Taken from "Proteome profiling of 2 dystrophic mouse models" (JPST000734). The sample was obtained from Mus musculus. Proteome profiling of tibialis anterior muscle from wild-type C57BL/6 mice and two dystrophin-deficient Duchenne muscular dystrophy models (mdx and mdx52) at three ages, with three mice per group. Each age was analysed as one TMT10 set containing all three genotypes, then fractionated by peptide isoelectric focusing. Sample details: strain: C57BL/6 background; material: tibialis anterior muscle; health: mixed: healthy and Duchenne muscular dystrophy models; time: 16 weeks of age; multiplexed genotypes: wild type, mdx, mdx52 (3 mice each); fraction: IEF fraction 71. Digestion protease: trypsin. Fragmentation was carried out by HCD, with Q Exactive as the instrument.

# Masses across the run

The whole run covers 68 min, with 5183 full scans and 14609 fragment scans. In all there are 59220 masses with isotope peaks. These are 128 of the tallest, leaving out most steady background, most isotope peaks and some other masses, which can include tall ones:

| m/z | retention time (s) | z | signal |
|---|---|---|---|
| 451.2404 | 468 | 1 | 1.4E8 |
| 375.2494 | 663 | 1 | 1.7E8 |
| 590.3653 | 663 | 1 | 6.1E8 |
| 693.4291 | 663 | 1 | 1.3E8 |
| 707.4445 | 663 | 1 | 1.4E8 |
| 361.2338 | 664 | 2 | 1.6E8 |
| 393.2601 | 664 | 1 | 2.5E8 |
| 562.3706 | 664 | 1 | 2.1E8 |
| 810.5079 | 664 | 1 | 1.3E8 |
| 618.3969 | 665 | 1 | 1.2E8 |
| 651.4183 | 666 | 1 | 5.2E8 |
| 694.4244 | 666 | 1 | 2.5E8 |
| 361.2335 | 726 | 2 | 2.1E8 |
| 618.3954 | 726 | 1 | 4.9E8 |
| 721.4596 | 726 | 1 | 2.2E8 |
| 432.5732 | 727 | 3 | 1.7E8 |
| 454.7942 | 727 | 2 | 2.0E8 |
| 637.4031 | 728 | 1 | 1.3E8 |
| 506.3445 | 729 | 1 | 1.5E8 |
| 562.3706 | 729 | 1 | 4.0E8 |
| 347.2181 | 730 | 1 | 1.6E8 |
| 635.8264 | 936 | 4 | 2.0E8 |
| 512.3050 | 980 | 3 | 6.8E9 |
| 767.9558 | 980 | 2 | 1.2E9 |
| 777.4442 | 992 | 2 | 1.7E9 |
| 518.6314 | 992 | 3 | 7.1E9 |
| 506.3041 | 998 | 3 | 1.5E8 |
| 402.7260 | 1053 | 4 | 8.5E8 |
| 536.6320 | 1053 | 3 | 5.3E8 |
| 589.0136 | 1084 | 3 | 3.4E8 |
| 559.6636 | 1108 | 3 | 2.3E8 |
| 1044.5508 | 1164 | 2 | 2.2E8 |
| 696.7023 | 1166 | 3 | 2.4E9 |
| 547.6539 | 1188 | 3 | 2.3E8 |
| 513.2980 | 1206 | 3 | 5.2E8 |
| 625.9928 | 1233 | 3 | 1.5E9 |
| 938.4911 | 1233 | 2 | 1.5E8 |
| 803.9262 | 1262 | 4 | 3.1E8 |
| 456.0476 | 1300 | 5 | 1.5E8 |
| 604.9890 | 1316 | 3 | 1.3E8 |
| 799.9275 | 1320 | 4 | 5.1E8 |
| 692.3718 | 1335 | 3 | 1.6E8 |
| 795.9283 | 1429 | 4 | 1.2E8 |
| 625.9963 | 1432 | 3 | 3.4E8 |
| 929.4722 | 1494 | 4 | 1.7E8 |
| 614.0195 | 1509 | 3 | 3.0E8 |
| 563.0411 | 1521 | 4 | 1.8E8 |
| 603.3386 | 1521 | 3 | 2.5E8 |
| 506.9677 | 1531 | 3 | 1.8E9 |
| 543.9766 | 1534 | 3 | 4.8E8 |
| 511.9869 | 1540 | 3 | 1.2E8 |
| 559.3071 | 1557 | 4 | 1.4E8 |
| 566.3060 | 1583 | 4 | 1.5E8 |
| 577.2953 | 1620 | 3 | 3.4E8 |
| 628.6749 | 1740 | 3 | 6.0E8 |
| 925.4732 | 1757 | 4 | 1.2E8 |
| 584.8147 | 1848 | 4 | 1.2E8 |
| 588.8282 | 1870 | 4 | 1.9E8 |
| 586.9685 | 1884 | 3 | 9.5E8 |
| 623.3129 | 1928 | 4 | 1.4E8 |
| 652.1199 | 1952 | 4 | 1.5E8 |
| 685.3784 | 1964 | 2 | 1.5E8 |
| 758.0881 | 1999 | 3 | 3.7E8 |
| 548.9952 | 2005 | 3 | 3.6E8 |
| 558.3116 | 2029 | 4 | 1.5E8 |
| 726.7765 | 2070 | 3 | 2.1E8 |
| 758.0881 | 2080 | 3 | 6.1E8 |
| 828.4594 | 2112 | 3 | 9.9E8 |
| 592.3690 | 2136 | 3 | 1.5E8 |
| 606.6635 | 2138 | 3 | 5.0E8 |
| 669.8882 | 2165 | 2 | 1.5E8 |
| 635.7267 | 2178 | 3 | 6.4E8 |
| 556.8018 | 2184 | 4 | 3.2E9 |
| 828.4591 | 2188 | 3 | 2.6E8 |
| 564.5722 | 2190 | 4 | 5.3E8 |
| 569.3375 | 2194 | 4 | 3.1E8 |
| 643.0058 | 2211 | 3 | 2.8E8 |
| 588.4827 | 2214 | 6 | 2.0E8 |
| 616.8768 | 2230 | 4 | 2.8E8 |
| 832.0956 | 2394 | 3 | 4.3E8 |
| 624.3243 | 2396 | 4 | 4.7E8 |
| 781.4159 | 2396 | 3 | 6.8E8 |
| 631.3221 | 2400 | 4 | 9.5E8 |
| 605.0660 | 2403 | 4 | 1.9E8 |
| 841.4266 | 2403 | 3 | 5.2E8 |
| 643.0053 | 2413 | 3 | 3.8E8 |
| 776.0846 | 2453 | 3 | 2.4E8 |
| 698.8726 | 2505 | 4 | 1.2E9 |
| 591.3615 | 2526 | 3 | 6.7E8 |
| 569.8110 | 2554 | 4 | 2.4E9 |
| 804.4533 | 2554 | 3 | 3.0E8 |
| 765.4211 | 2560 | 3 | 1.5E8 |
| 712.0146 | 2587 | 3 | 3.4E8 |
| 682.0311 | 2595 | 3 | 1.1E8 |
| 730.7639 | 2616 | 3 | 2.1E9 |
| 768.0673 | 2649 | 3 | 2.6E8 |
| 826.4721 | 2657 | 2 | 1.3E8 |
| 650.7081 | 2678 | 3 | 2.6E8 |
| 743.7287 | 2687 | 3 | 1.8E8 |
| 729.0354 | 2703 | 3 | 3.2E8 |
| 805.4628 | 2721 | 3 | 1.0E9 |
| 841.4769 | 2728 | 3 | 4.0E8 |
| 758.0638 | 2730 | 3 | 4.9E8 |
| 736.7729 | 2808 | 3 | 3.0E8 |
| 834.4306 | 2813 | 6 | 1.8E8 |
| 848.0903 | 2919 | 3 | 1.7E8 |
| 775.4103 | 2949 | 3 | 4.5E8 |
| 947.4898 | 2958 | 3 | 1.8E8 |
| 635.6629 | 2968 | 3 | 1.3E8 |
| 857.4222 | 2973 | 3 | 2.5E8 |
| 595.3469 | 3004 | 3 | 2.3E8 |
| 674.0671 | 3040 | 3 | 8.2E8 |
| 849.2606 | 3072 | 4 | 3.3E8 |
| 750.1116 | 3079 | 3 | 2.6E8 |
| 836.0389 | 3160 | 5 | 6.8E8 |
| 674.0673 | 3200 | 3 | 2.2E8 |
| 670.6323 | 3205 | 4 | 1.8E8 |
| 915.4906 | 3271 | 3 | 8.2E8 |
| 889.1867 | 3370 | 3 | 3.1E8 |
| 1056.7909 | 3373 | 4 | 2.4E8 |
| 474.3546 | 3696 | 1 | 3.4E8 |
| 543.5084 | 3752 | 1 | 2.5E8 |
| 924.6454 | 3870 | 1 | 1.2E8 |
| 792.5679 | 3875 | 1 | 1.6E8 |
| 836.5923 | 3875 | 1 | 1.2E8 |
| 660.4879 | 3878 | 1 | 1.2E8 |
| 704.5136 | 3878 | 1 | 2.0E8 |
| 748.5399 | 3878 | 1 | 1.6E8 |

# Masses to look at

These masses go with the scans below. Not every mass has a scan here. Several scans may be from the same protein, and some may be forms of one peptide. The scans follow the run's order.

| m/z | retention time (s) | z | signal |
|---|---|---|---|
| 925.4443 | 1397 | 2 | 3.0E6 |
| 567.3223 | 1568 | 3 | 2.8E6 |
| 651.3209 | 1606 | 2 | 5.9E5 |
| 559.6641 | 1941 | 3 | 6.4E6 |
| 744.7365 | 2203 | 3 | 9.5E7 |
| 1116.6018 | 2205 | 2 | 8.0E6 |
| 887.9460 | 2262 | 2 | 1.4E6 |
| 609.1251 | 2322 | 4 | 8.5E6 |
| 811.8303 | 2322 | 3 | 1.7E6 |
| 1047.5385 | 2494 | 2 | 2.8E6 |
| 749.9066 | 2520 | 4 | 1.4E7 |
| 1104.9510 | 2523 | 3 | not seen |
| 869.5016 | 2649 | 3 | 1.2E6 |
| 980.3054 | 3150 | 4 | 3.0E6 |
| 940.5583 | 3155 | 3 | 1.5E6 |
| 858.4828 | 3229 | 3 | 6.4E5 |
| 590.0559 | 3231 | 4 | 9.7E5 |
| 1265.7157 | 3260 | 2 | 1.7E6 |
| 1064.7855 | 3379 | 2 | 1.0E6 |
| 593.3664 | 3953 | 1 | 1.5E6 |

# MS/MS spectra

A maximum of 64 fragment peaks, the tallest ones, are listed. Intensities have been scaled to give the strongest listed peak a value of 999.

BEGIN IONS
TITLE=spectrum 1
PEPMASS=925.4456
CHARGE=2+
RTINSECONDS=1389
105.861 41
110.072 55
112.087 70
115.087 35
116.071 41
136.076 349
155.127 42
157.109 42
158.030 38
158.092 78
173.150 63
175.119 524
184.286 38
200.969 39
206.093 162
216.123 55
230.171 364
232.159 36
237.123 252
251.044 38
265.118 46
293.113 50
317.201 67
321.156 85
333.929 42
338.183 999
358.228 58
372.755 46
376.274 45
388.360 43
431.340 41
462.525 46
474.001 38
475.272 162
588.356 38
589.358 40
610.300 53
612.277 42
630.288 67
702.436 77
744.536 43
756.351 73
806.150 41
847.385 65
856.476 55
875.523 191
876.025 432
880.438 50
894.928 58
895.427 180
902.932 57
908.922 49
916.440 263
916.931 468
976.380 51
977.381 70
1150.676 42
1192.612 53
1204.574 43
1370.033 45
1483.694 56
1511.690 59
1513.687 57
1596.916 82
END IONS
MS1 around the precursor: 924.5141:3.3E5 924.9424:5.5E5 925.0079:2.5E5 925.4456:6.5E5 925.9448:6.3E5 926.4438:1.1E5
Rank 1: (tmt)-STGLREGC(cam)EYEYR isolated at M+1
Posterior probability: 99%
Source protein: Titin (Ttn, A2ASS6)
What each peak is: 338.183 y2, 175.119 y1, 230.171 cleaved tag, 136.076 immonium Y, 475.272 b3, 321.156 y2-NH3, 158.092 y1-NH3, 756.351 b11++, 112.087 immonium R-NH3, 977.381 y7 M+1, 317.201 b1, 630.288 y4, 1511.690 b11, 856.476 b6-NH3, 610.300 b9++, 976.380 y7, 293.113 EY internal, 265.118 EY-CO internal, 612.277 y4-H2O, 157.109 y1-H2O, 589.358 b4 M+1, 588.356 b4

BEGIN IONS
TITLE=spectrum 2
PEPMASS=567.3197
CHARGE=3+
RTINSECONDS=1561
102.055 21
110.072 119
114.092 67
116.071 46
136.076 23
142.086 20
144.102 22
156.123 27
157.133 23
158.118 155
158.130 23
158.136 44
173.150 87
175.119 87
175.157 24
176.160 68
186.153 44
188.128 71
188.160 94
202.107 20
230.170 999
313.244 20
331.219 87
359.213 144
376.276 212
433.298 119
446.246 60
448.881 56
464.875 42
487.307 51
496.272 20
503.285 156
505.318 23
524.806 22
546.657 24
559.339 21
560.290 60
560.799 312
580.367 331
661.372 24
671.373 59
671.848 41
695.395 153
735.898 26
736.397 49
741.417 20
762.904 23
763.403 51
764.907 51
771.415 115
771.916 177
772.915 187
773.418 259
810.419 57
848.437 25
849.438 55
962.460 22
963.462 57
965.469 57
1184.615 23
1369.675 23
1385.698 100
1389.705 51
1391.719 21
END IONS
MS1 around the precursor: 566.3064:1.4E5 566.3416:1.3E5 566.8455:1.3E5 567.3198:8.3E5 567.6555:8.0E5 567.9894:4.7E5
Rank 1: (tmt)-ESSK(tmt)DDFGK(tmt)
Posterior probability: 99%
Source protein: Titin (Ttn, A2ASS6)
What each peak is: 230.170 cleaved tag, 580.367 y3, 560.799 b6++, 376.276 y1, 503.285 b5++, 695.395 y4, 359.213 b1, 433.298 y2, 331.219 a1, 446.246 b2, 671.373 y8++, 810.419 y5, 102.055 immonium E

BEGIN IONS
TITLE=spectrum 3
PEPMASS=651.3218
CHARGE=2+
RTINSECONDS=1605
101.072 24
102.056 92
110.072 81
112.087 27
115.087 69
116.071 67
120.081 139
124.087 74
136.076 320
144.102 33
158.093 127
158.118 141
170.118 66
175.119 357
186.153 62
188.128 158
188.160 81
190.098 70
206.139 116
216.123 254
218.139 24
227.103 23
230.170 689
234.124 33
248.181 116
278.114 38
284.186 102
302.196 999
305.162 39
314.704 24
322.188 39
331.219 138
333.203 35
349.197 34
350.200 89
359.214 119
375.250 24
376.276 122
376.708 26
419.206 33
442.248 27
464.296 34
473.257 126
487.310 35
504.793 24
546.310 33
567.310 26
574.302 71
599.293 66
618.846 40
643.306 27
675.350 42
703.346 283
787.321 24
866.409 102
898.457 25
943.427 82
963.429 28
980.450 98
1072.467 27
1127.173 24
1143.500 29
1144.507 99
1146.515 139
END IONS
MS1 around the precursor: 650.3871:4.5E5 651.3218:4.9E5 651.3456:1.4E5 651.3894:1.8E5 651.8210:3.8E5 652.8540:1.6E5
Rank 1: (tmt)-ENTEYNFR
Posterior probability: 99%
Source protein: Titin (Ttn, A2ASS6)
What each peak is: 230.170 cleaved tag, 175.119 y1, 136.076 immonium Y, 703.346 b4, 120.081 immonium F, 331.219 a1, 158.093 y1-NH3, 473.257 b2, 359.214 b1, 866.409 b5, 980.450 b6, 102.056 immonium E, 943.427 y7, 574.302 b3, 599.293 y4, 675.350 a4, 305.162 y2-NH3, 322.188 y2, 419.206 y3-NH3, 546.310 a3, 963.429 b6-NH3, 112.087 immonium R-NH3

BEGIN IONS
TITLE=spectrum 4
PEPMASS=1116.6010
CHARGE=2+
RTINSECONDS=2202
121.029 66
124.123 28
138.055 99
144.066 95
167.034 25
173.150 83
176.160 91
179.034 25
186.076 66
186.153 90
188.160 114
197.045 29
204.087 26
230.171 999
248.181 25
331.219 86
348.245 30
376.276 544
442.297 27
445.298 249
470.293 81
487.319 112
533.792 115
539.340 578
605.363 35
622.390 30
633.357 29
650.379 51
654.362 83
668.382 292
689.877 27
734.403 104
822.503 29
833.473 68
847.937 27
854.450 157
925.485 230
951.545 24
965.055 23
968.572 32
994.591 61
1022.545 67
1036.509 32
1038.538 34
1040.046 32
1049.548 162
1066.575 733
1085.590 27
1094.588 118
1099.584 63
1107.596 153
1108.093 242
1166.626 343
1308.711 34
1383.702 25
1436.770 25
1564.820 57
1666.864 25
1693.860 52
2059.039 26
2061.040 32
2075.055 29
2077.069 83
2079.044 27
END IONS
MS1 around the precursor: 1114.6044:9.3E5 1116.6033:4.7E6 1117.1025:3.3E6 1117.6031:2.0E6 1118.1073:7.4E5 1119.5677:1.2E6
Rank 1: (tmt)-TRYTVTDLQAGEEYK(tmt)
Posterior probability: 99%
Source protein: Titin (Ttn, A2ASS6)
What each peak is: 230.171 cleaved tag, 1066.575 b7, 539.340 y2, 376.276 y1, 1166.626 y8, 668.382 y3, 1108.093 p-NH3++, 925.485 y6, 1049.548 b7-NH3, 854.450 y5, 1107.596 p-H2O++, 533.792 b7++, 487.319 b2, 734.403 b4-NH3, 331.219 b1, 654.362 b9++, 470.293 b2-NH3, 833.473 b5-NH3, 1564.820 b12, 1693.860 b13, 650.379 b3, 1036.509 y7-NH3, 622.390 a3, 633.357 b3-NH3, 689.877 b10++, 951.545 b6

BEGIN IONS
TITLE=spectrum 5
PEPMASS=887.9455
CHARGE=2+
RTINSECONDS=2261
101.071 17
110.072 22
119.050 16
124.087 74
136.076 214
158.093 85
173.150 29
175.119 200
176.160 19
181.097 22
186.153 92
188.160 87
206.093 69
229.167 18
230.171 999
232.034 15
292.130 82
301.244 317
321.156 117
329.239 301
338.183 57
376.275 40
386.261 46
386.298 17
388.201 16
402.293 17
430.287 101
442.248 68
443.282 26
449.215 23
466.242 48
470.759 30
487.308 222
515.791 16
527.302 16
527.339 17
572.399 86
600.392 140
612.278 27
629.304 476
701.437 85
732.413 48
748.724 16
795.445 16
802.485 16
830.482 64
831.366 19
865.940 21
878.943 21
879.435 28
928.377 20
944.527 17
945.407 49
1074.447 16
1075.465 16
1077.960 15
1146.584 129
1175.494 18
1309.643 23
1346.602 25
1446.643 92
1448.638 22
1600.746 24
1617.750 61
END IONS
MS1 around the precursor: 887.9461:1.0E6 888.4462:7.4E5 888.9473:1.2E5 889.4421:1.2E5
Rank 1: (tmt)-VTGLTENSDYQYR
Posterior probability: 99%
Source protein: Titin (Ttn, A2ASS6)
What each peak is: 230.171 cleaved tag, 629.304 y4, 301.244 a1, 329.239 b1, 487.308 b3, 136.076 immonium Y, 175.119 y1, 600.392 b4, 1146.584 b9, 321.156 y2-NH3, 430.287 b2, 1446.643 y12, 572.399 a4, 701.437 b5, 158.093 y1-NH3, 292.130 YQ internal, 830.482 b6, 338.183 y2, 945.407 y7, 466.242 y3, 879.435 p-NH3++, 612.278 y4-NH3, 449.215 y3-NH3, 1309.643 b10, 878.943 p-H2O++, 928.377 y7-NH3, 831.366 y6, 1175.494 y9, 402.293 a2, 944.527 b7, 101.071 immonium Q, 1074.447 y8, 802.485 a6

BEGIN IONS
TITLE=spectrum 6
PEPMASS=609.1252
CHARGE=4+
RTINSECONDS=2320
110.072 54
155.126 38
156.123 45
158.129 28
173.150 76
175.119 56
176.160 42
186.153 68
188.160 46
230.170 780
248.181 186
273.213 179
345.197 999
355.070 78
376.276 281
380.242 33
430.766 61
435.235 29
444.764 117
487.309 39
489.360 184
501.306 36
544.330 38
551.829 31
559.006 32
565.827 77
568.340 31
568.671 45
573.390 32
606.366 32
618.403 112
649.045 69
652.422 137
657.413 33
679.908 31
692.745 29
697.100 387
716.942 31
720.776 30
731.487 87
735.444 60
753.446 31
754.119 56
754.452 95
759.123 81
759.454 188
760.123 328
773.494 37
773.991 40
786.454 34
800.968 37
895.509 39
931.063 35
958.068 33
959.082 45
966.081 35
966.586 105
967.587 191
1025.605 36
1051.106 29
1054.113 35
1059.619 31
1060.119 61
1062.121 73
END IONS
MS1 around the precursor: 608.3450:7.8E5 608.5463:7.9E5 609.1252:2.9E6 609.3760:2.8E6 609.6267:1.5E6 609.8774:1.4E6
Rank 1: (tmt)-DGK(tmt)ELEGTGK(tmt)LEIK(tmt)
Posterior probability: 99%
Source protein: Titin (Ttn, A2ASS6)
What each peak is: 345.197 b1, 230.170 cleaved tag, 697.100 y13+++, 376.276 y1, 489.360 y2, 652.422 y8++, 444.764 b4++, 618.403 y3, 731.487 y4, 565.827 b6++, 649.045 b12+++, 568.671 b10+++ M+1, 487.309 K(tmt)E internal, 544.330 GK(tmt)E internal, 501.306 b5++, 380.242 b3++, 657.413 GK(tmt)EL internal, 559.006 y11+++, 573.390 y6++, 568.340 b10+++, 716.942 y9++

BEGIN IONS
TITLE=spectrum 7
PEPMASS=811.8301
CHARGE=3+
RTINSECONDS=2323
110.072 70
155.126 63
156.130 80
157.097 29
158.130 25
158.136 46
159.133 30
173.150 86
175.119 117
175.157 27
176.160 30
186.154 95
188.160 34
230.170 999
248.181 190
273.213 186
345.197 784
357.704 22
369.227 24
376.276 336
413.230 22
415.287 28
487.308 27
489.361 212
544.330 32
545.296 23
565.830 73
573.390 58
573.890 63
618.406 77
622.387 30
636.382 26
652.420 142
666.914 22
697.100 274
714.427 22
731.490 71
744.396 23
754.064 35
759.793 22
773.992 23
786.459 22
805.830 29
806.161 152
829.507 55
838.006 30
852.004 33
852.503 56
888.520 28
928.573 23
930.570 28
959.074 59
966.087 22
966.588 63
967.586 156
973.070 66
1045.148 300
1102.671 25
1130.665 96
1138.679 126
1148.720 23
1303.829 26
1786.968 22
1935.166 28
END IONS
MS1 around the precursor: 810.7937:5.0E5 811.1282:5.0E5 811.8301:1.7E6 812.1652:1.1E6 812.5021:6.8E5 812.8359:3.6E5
Same neutral mass as scan 6, at another charge and at about the same time. Shared peaks include that scan's b6++, y1, y2, y3, y4, y6++, y8++ and y13+++.
Rank 1: (tmt)-DGK(tmt)ELEGTGK(tmt)LEIK(tmt)
Posterior probability: 99%
Source protein: Titin (Ttn, A2ASS6)
What each peak is: 230.170 cleaved tag, 345.197 b1, 376.276 y1, 1045.148 y13++, 697.100 y13+++, 489.361 y2, 806.161 p-NH3+++, 652.420 y8++, 1130.665 b6, 618.406 y3, 565.830 b6++, 731.490 y4, 973.070 b12++, 573.890 y6++ M+1, 573.390 y6++, 852.503 b10++ M+1, 829.507 y11-NH3++, 852.004 b10++, 544.330 GK(tmt)E internal, 838.006 y11++, 805.830 p-H2O+++, 888.520 b4, 415.287 GK(tmt) internal, 487.308 K(tmt)E internal, 1303.829 y8

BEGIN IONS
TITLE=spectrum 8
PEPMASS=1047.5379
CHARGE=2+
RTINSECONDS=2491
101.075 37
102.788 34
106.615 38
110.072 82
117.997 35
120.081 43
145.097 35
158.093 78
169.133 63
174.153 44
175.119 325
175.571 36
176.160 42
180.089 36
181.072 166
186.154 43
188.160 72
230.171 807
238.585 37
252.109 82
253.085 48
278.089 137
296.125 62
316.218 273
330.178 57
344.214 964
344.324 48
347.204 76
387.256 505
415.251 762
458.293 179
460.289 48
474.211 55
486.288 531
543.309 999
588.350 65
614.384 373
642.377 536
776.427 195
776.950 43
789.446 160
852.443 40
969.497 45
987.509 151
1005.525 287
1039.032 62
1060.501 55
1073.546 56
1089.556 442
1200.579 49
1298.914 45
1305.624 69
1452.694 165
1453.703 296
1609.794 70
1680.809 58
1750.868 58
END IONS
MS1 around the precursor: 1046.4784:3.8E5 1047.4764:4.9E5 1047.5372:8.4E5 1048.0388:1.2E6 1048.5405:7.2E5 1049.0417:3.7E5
Rank 1: (tmt)-NAAGVFSEPSESTGAITAR
Posterior probability: 99%
Source protein: Titin (Ttn, A2ASS6)
What each peak is: 543.309 b4, 344.214 b1, 230.171 cleaved tag, 415.251 b2, 642.377 b5, 486.288 b3, 387.256 a2, 1089.556 y11, 614.384 a5, 175.119 y1, 1005.525 b8, 316.218 a1, 776.427 y8, 458.293 a3, 1452.694 y14, 789.446 b6, 987.509 b8-H2O, 158.093 y1-NH3, 347.204 y3, 1305.624 y13, 588.350 y6, 1039.032 p-NH3++, 1750.868 y18, 330.178 y3-NH3, 1200.579 y12-H2O, 460.289 y4, 120.081 immonium F

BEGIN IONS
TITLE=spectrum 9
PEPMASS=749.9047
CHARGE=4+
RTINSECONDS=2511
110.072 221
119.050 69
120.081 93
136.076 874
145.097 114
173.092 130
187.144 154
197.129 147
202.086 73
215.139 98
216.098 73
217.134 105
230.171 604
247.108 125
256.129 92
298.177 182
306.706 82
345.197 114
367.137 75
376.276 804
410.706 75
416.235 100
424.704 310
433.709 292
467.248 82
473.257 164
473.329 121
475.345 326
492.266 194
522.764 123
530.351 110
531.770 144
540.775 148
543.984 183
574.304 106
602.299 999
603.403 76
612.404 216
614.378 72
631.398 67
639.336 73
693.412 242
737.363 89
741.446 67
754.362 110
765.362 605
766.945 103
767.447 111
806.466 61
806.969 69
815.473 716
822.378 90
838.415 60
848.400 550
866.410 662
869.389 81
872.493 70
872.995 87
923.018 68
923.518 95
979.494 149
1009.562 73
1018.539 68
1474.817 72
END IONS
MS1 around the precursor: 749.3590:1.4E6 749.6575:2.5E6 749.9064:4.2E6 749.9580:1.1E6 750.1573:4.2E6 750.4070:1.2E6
Rank 1: (tmt)-DAGEYTITATNPFGTK(tmt)EEHVK(tmt) isolated at M+1
Posterior probability: 65%
Could also be: (tmt)-DAGEYTITATN(deam)PFGTK(tmt)EEHVK(tmt) (20%)
Source protein: Titin (Ttn, A2ASS6)
What each peak is, assuming the first: 602.299 b4, 136.076 immonium Y, 376.276 y1, 815.473 y10++, 866.410 b6, 765.362 b5, 230.171 cleaved tag, 848.400 b6-H2O, 475.345 y2, 693.412 y8++, 110.072 immonium H, 612.404 y3, 543.984 y10+++, 473.257 b3, 187.144 TI-CO internal, 979.494 b7, 197.129 TI-H2O internal, 173.092 TA internal, 345.197 b1, 145.097 TA-CO internal, 767.447 y9++ M+1, 574.304 a4, 766.945 y9++, 416.235 b2, 215.139 TI internal, 923.518 y12++ M+1, 120.081 immonium F, 737.363 a5, 872.995 y11++ M+1, 306.706 y3++, 216.098 TN internal, 614.378 y6++, 872.493 y11++, 806.969 y10-H2O++ M+1, 923.018 y12++, 741.446 y4, 806.466 y10-H2O++, 838.415 a6

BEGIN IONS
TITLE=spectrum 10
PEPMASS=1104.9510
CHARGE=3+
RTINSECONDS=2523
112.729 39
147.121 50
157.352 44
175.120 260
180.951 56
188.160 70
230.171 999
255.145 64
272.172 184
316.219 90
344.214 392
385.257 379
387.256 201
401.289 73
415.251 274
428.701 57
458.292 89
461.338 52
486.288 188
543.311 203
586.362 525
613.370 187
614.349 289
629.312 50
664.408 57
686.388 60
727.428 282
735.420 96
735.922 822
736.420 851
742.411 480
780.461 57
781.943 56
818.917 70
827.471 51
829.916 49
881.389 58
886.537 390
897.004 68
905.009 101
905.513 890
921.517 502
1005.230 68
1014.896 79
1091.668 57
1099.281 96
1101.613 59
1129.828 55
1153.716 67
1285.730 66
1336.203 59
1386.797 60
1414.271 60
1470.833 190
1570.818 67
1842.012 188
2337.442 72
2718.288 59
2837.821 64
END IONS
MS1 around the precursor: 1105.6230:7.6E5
Rank 1: (tmt)-NAAGAISK(tmt)PSDSTGPITAK(tmt)DEVELPR isolated at M+1
Posterior probability: 99%
Source protein: Titin (Ttn, A2ASS6)
What each peak is: 230.171 cleaved tag, 736.420 b11++ M+1, 735.922 b11++, 586.362 b8++, 921.517 y15++, 742.411 y6, 344.214 b1, 385.257 y3, 614.349 b5, 727.428 b6, 415.251 b2, 175.120 y1, 543.311 b4, 387.256 a2, 1470.833 b11, 486.288 b3, 1842.012 y15, 613.370 y5, 272.172 y2, 316.219 a1, 458.292 a3, 1153.716 b8-H2O, 1285.730 y9, 255.145 y2-NH3, 1386.797 y10, 827.471 y13++

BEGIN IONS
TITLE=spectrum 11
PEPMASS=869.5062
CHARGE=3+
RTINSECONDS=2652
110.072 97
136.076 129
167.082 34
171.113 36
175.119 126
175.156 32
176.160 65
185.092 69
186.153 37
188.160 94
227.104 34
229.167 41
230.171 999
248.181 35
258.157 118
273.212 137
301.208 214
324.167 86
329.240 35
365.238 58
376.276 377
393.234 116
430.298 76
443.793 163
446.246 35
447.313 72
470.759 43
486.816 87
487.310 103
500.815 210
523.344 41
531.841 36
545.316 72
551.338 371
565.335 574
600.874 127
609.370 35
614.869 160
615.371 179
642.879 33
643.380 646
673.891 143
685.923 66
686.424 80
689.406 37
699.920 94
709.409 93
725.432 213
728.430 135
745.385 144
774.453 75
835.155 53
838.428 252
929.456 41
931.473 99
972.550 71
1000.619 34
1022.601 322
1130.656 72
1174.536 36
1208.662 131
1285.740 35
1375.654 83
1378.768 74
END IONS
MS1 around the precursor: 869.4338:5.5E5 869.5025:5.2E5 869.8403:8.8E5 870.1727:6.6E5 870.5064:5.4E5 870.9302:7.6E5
Rank 1: (tmt)-VK(tmt)AENEVGIGEPSLPSRPVVA
Posterior probability: 99%
Source protein: Titin (Ttn, A2ASS6)
What each peak is: 230.171 cleaved tag, 643.380 b8++, 565.335 b6++, 1022.601 y10, 725.432 y7, 500.815 b5++, 615.371 b7++ M+1, 443.793 b4++, 614.869 b7++, 728.430 b10++, 1208.662 y12, 699.920 b9++, 1378.768 y14, 171.113 y2-H2O, 329.240 b1, 1285.740 b8, 1000.619 b5

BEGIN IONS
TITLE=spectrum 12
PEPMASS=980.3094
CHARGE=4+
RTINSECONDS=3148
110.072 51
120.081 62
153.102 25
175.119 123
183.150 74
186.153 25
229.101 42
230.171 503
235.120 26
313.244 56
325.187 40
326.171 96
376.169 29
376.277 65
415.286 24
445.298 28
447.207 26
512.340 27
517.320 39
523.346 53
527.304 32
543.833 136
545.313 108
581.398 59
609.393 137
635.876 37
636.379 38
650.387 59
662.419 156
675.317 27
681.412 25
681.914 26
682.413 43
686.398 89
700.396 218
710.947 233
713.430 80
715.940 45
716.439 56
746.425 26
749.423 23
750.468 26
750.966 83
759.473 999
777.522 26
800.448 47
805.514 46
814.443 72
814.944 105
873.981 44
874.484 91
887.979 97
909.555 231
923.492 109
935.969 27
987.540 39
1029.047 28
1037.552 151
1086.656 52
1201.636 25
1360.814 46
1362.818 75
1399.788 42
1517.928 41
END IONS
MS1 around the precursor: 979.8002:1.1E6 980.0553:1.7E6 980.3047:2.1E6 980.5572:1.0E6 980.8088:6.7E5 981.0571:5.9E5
Rank 1: (tmt)-SK(succ)PSK(tmt)PSEPMFALDPIDPPGK(tmt)PVPLNITR isolated at M+2
Posterior probability: 90%
Source protein: Titin (Ttn, A2ASS6)
What each peak is: 759.473 y12++, 230.171 cleaved tag, 710.947 y11++, 909.555 y8, 700.396 b8++, 662.419 y10++, 1037.552 b14++, 609.393 PPGK(tmt) internal, 543.833 b5++, 175.119 y1, 923.492 b12++, 545.313 b2, 814.944 b10++ M+1, 887.979 b11++, 326.171 K(succ)P internal, 750.966 y12-NH3++, 713.430 y6, 814.443 b10++, 120.081 immonium F, 1086.656 b5, 805.514 PPGK(tmt)PV internal, 1399.788 b8, 229.101 PM internal, 1517.928 y12, 325.187 PLN internal, 517.320 a2, 636.379 b7++ M+1, 635.876 b7++, 527.304 b2-H2O, 376.169 PMF internal, 445.298 SK(tmt) internal, 1029.047 b14-NH3++, 675.317 PMFALD internal, 512.340 PGK(tmt) internal, 447.207 PMFA internal, 750.468 y12-H2O++, 415.286 GK(tmt) internal

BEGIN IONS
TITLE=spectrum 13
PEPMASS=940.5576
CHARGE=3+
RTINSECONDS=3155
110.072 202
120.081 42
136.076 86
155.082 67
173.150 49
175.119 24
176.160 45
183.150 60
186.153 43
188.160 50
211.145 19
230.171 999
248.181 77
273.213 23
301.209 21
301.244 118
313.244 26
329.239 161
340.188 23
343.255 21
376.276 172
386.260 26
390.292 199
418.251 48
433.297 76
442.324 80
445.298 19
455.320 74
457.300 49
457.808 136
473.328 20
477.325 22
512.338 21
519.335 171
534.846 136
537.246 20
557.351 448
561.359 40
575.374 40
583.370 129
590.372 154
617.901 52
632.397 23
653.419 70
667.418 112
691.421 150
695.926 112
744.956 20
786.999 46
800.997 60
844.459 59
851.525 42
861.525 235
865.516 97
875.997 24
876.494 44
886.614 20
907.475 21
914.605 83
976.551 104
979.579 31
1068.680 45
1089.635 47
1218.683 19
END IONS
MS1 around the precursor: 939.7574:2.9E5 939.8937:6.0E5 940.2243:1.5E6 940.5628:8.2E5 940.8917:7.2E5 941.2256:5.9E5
Rank 1: no peptide assigned

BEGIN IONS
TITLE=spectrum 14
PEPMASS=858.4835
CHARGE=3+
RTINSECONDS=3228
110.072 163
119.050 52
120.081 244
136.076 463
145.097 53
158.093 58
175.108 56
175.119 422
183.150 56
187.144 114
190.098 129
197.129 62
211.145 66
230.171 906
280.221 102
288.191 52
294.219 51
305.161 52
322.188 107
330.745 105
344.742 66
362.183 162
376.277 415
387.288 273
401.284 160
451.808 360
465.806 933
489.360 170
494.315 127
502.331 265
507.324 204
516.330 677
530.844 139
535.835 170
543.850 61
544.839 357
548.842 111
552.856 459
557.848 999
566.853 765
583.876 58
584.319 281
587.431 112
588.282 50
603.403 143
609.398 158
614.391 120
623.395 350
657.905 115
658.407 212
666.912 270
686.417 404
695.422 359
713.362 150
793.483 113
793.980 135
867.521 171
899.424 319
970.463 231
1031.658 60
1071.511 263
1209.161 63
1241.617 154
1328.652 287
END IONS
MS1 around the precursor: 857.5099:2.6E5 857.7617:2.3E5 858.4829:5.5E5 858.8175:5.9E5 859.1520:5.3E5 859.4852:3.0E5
Rank 1: (tmt)-K(tmt)TLETTISGLTAGEEYVFR
Posterior probability: 99%
Source protein: Titin (Ttn, A2ASS6)
What each peak is: 557.848 b6-H2O++, 465.806 b4++, 230.171 cleaved tag, 566.853 b6++, 516.330 b5++, 136.076 immonium Y, 175.119 y1, 686.417 b9-H2O++, 695.422 b9++, 623.395 b7++, 899.424 y7, 1328.652 y12, 584.319 y4, 666.912 b8++, 1071.511 y9, 120.081 immonium F, 970.463 y8, 507.324 b5-H2O++, 401.284 b3++, 1241.617 y11, 713.362 y5, 793.980 b11-NH3++, 614.391 b7-H2O++, 657.905 b8-H2O++, 793.483 b11-H2O++, 587.431 b1, 322.188 y2, 344.742 b2++, 1031.658 b5, 158.093 y1-NH3, 305.161 y2-NH3, 294.219 b1++

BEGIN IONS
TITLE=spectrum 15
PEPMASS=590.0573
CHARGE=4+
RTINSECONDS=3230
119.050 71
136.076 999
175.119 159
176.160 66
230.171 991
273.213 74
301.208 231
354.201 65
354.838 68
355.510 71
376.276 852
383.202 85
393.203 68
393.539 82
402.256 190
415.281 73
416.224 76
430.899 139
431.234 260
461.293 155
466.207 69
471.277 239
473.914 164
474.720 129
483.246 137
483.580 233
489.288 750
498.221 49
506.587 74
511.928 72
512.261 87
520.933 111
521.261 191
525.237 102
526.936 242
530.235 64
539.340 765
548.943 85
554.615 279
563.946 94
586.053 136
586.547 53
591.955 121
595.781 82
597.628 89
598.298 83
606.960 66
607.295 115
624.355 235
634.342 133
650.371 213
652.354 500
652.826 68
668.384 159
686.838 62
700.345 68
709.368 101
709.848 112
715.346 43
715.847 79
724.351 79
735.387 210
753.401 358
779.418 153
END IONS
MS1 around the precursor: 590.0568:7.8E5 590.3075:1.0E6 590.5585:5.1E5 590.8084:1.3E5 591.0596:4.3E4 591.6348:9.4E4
Rank 1: (tmt)-ATSYTITSLIENQEYK(tmt) with a potassium ion in place of a proton (+37.956 Da); the site is not settled
Posterior probability: 90%
Source protein: Titin (Ttn, A2ASS6)
What each peak is: 136.076 immonium Y, 230.171 cleaved tag, 376.276 y1, 539.340 y2, 489.288 b3, 652.354 b4, 753.401 b5, 471.277 b3-H2O, 624.355 a4, 301.208 b1, 650.371 y3-H2O, 735.387 b5-H2O, 402.256 b2, 668.384 y3, 461.293 a3, 779.418 y4-NH3, 634.342 b4-H2O, 273.213 a1, 530.235 y6-H2O++, 686.838 y9-H2O++

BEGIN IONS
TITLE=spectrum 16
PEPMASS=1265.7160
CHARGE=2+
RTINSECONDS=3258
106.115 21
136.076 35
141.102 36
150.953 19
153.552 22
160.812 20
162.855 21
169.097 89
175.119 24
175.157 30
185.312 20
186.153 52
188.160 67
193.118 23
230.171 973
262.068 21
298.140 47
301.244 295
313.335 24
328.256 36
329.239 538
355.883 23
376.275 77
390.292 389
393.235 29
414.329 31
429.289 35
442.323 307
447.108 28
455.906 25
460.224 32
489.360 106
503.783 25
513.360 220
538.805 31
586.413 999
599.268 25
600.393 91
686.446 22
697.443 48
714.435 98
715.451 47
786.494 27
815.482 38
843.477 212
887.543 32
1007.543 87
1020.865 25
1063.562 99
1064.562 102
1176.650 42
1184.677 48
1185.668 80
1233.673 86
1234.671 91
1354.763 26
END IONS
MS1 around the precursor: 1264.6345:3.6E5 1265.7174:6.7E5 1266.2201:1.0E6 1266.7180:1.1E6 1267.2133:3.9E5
Rank 1: no reliable match

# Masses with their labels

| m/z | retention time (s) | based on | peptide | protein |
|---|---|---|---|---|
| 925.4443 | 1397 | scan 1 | (tmt)-STGLREGC(cam)EYEYR isolated at M+1 | Ttn |
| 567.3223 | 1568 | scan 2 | (tmt)-ESSK(tmt)DDFGK(tmt) | Ttn |
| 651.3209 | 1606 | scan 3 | (tmt)-ENTEYNFR | Ttn |
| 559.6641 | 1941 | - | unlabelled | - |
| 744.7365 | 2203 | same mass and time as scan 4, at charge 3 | (tmt)-TRYTVTDLQAGEEYK(tmt) | Ttn |
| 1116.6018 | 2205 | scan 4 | (tmt)-TRYTVTDLQAGEEYK(tmt) | Ttn |
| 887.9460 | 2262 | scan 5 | (tmt)-VTGLTENSDYQYR | Ttn |
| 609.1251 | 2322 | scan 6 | (tmt)-DGK(tmt)ELEGTGK(tmt)LEIK(tmt) | Ttn |
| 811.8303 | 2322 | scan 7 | (tmt)-DGK(tmt)ELEGTGK(tmt)LEIK(tmt) | Ttn |
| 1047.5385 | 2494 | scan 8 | (tmt)-NAAGVFSEPSESTGAITAR | Ttn |
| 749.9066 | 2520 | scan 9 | (tmt)-DAGEYTITATNPFGTK(tmt)EEHVK(tmt) isolated at M+1 (uncertain) | Ttn |
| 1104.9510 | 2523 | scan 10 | (tmt)-NAAGAISK(tmt)PSDSTGPITAK(tmt)DEVELPR isolated at M+1 | Ttn |
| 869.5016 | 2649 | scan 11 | (tmt)-VK(tmt)AENEVGIGEPSLPSRPVVA | Ttn |
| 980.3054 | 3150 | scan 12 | (tmt)-SK(succ)PSK(tmt)PSEPMFALDPIDPPGK(tmt)PVPLNITR isolated at M+2 | Ttn |
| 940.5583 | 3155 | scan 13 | unlabelled | - |
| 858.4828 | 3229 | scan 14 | (tmt)-K(tmt)TLETTISGLTAGEEYVFR | Ttn |
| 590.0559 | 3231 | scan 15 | (tmt)-ATSYTITSLIENQEYK(tmt) with a potassium ion in place of a proton (+37.956 Da); the site is not settled | Ttn |
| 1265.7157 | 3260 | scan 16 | unlabelled | - |
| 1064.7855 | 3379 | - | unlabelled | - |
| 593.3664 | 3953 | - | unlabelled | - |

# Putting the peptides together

- Scans 1, 2, 3, 4, 5, 6, 7, 8, 9, 10, 11, 12, 14 and 15: 13 peptides of Titin (Ttn, A2ASS6). These scans cover residues 20259-20279, 22235-22255, 23131-23159, 23287-23300, 23602-23617, 24306-24324, 25388-25413, 26162-26170, 26859-26866, 27138-27156, 27833-27845, 28916-28928 and 30100-30114 of its 35213 residues.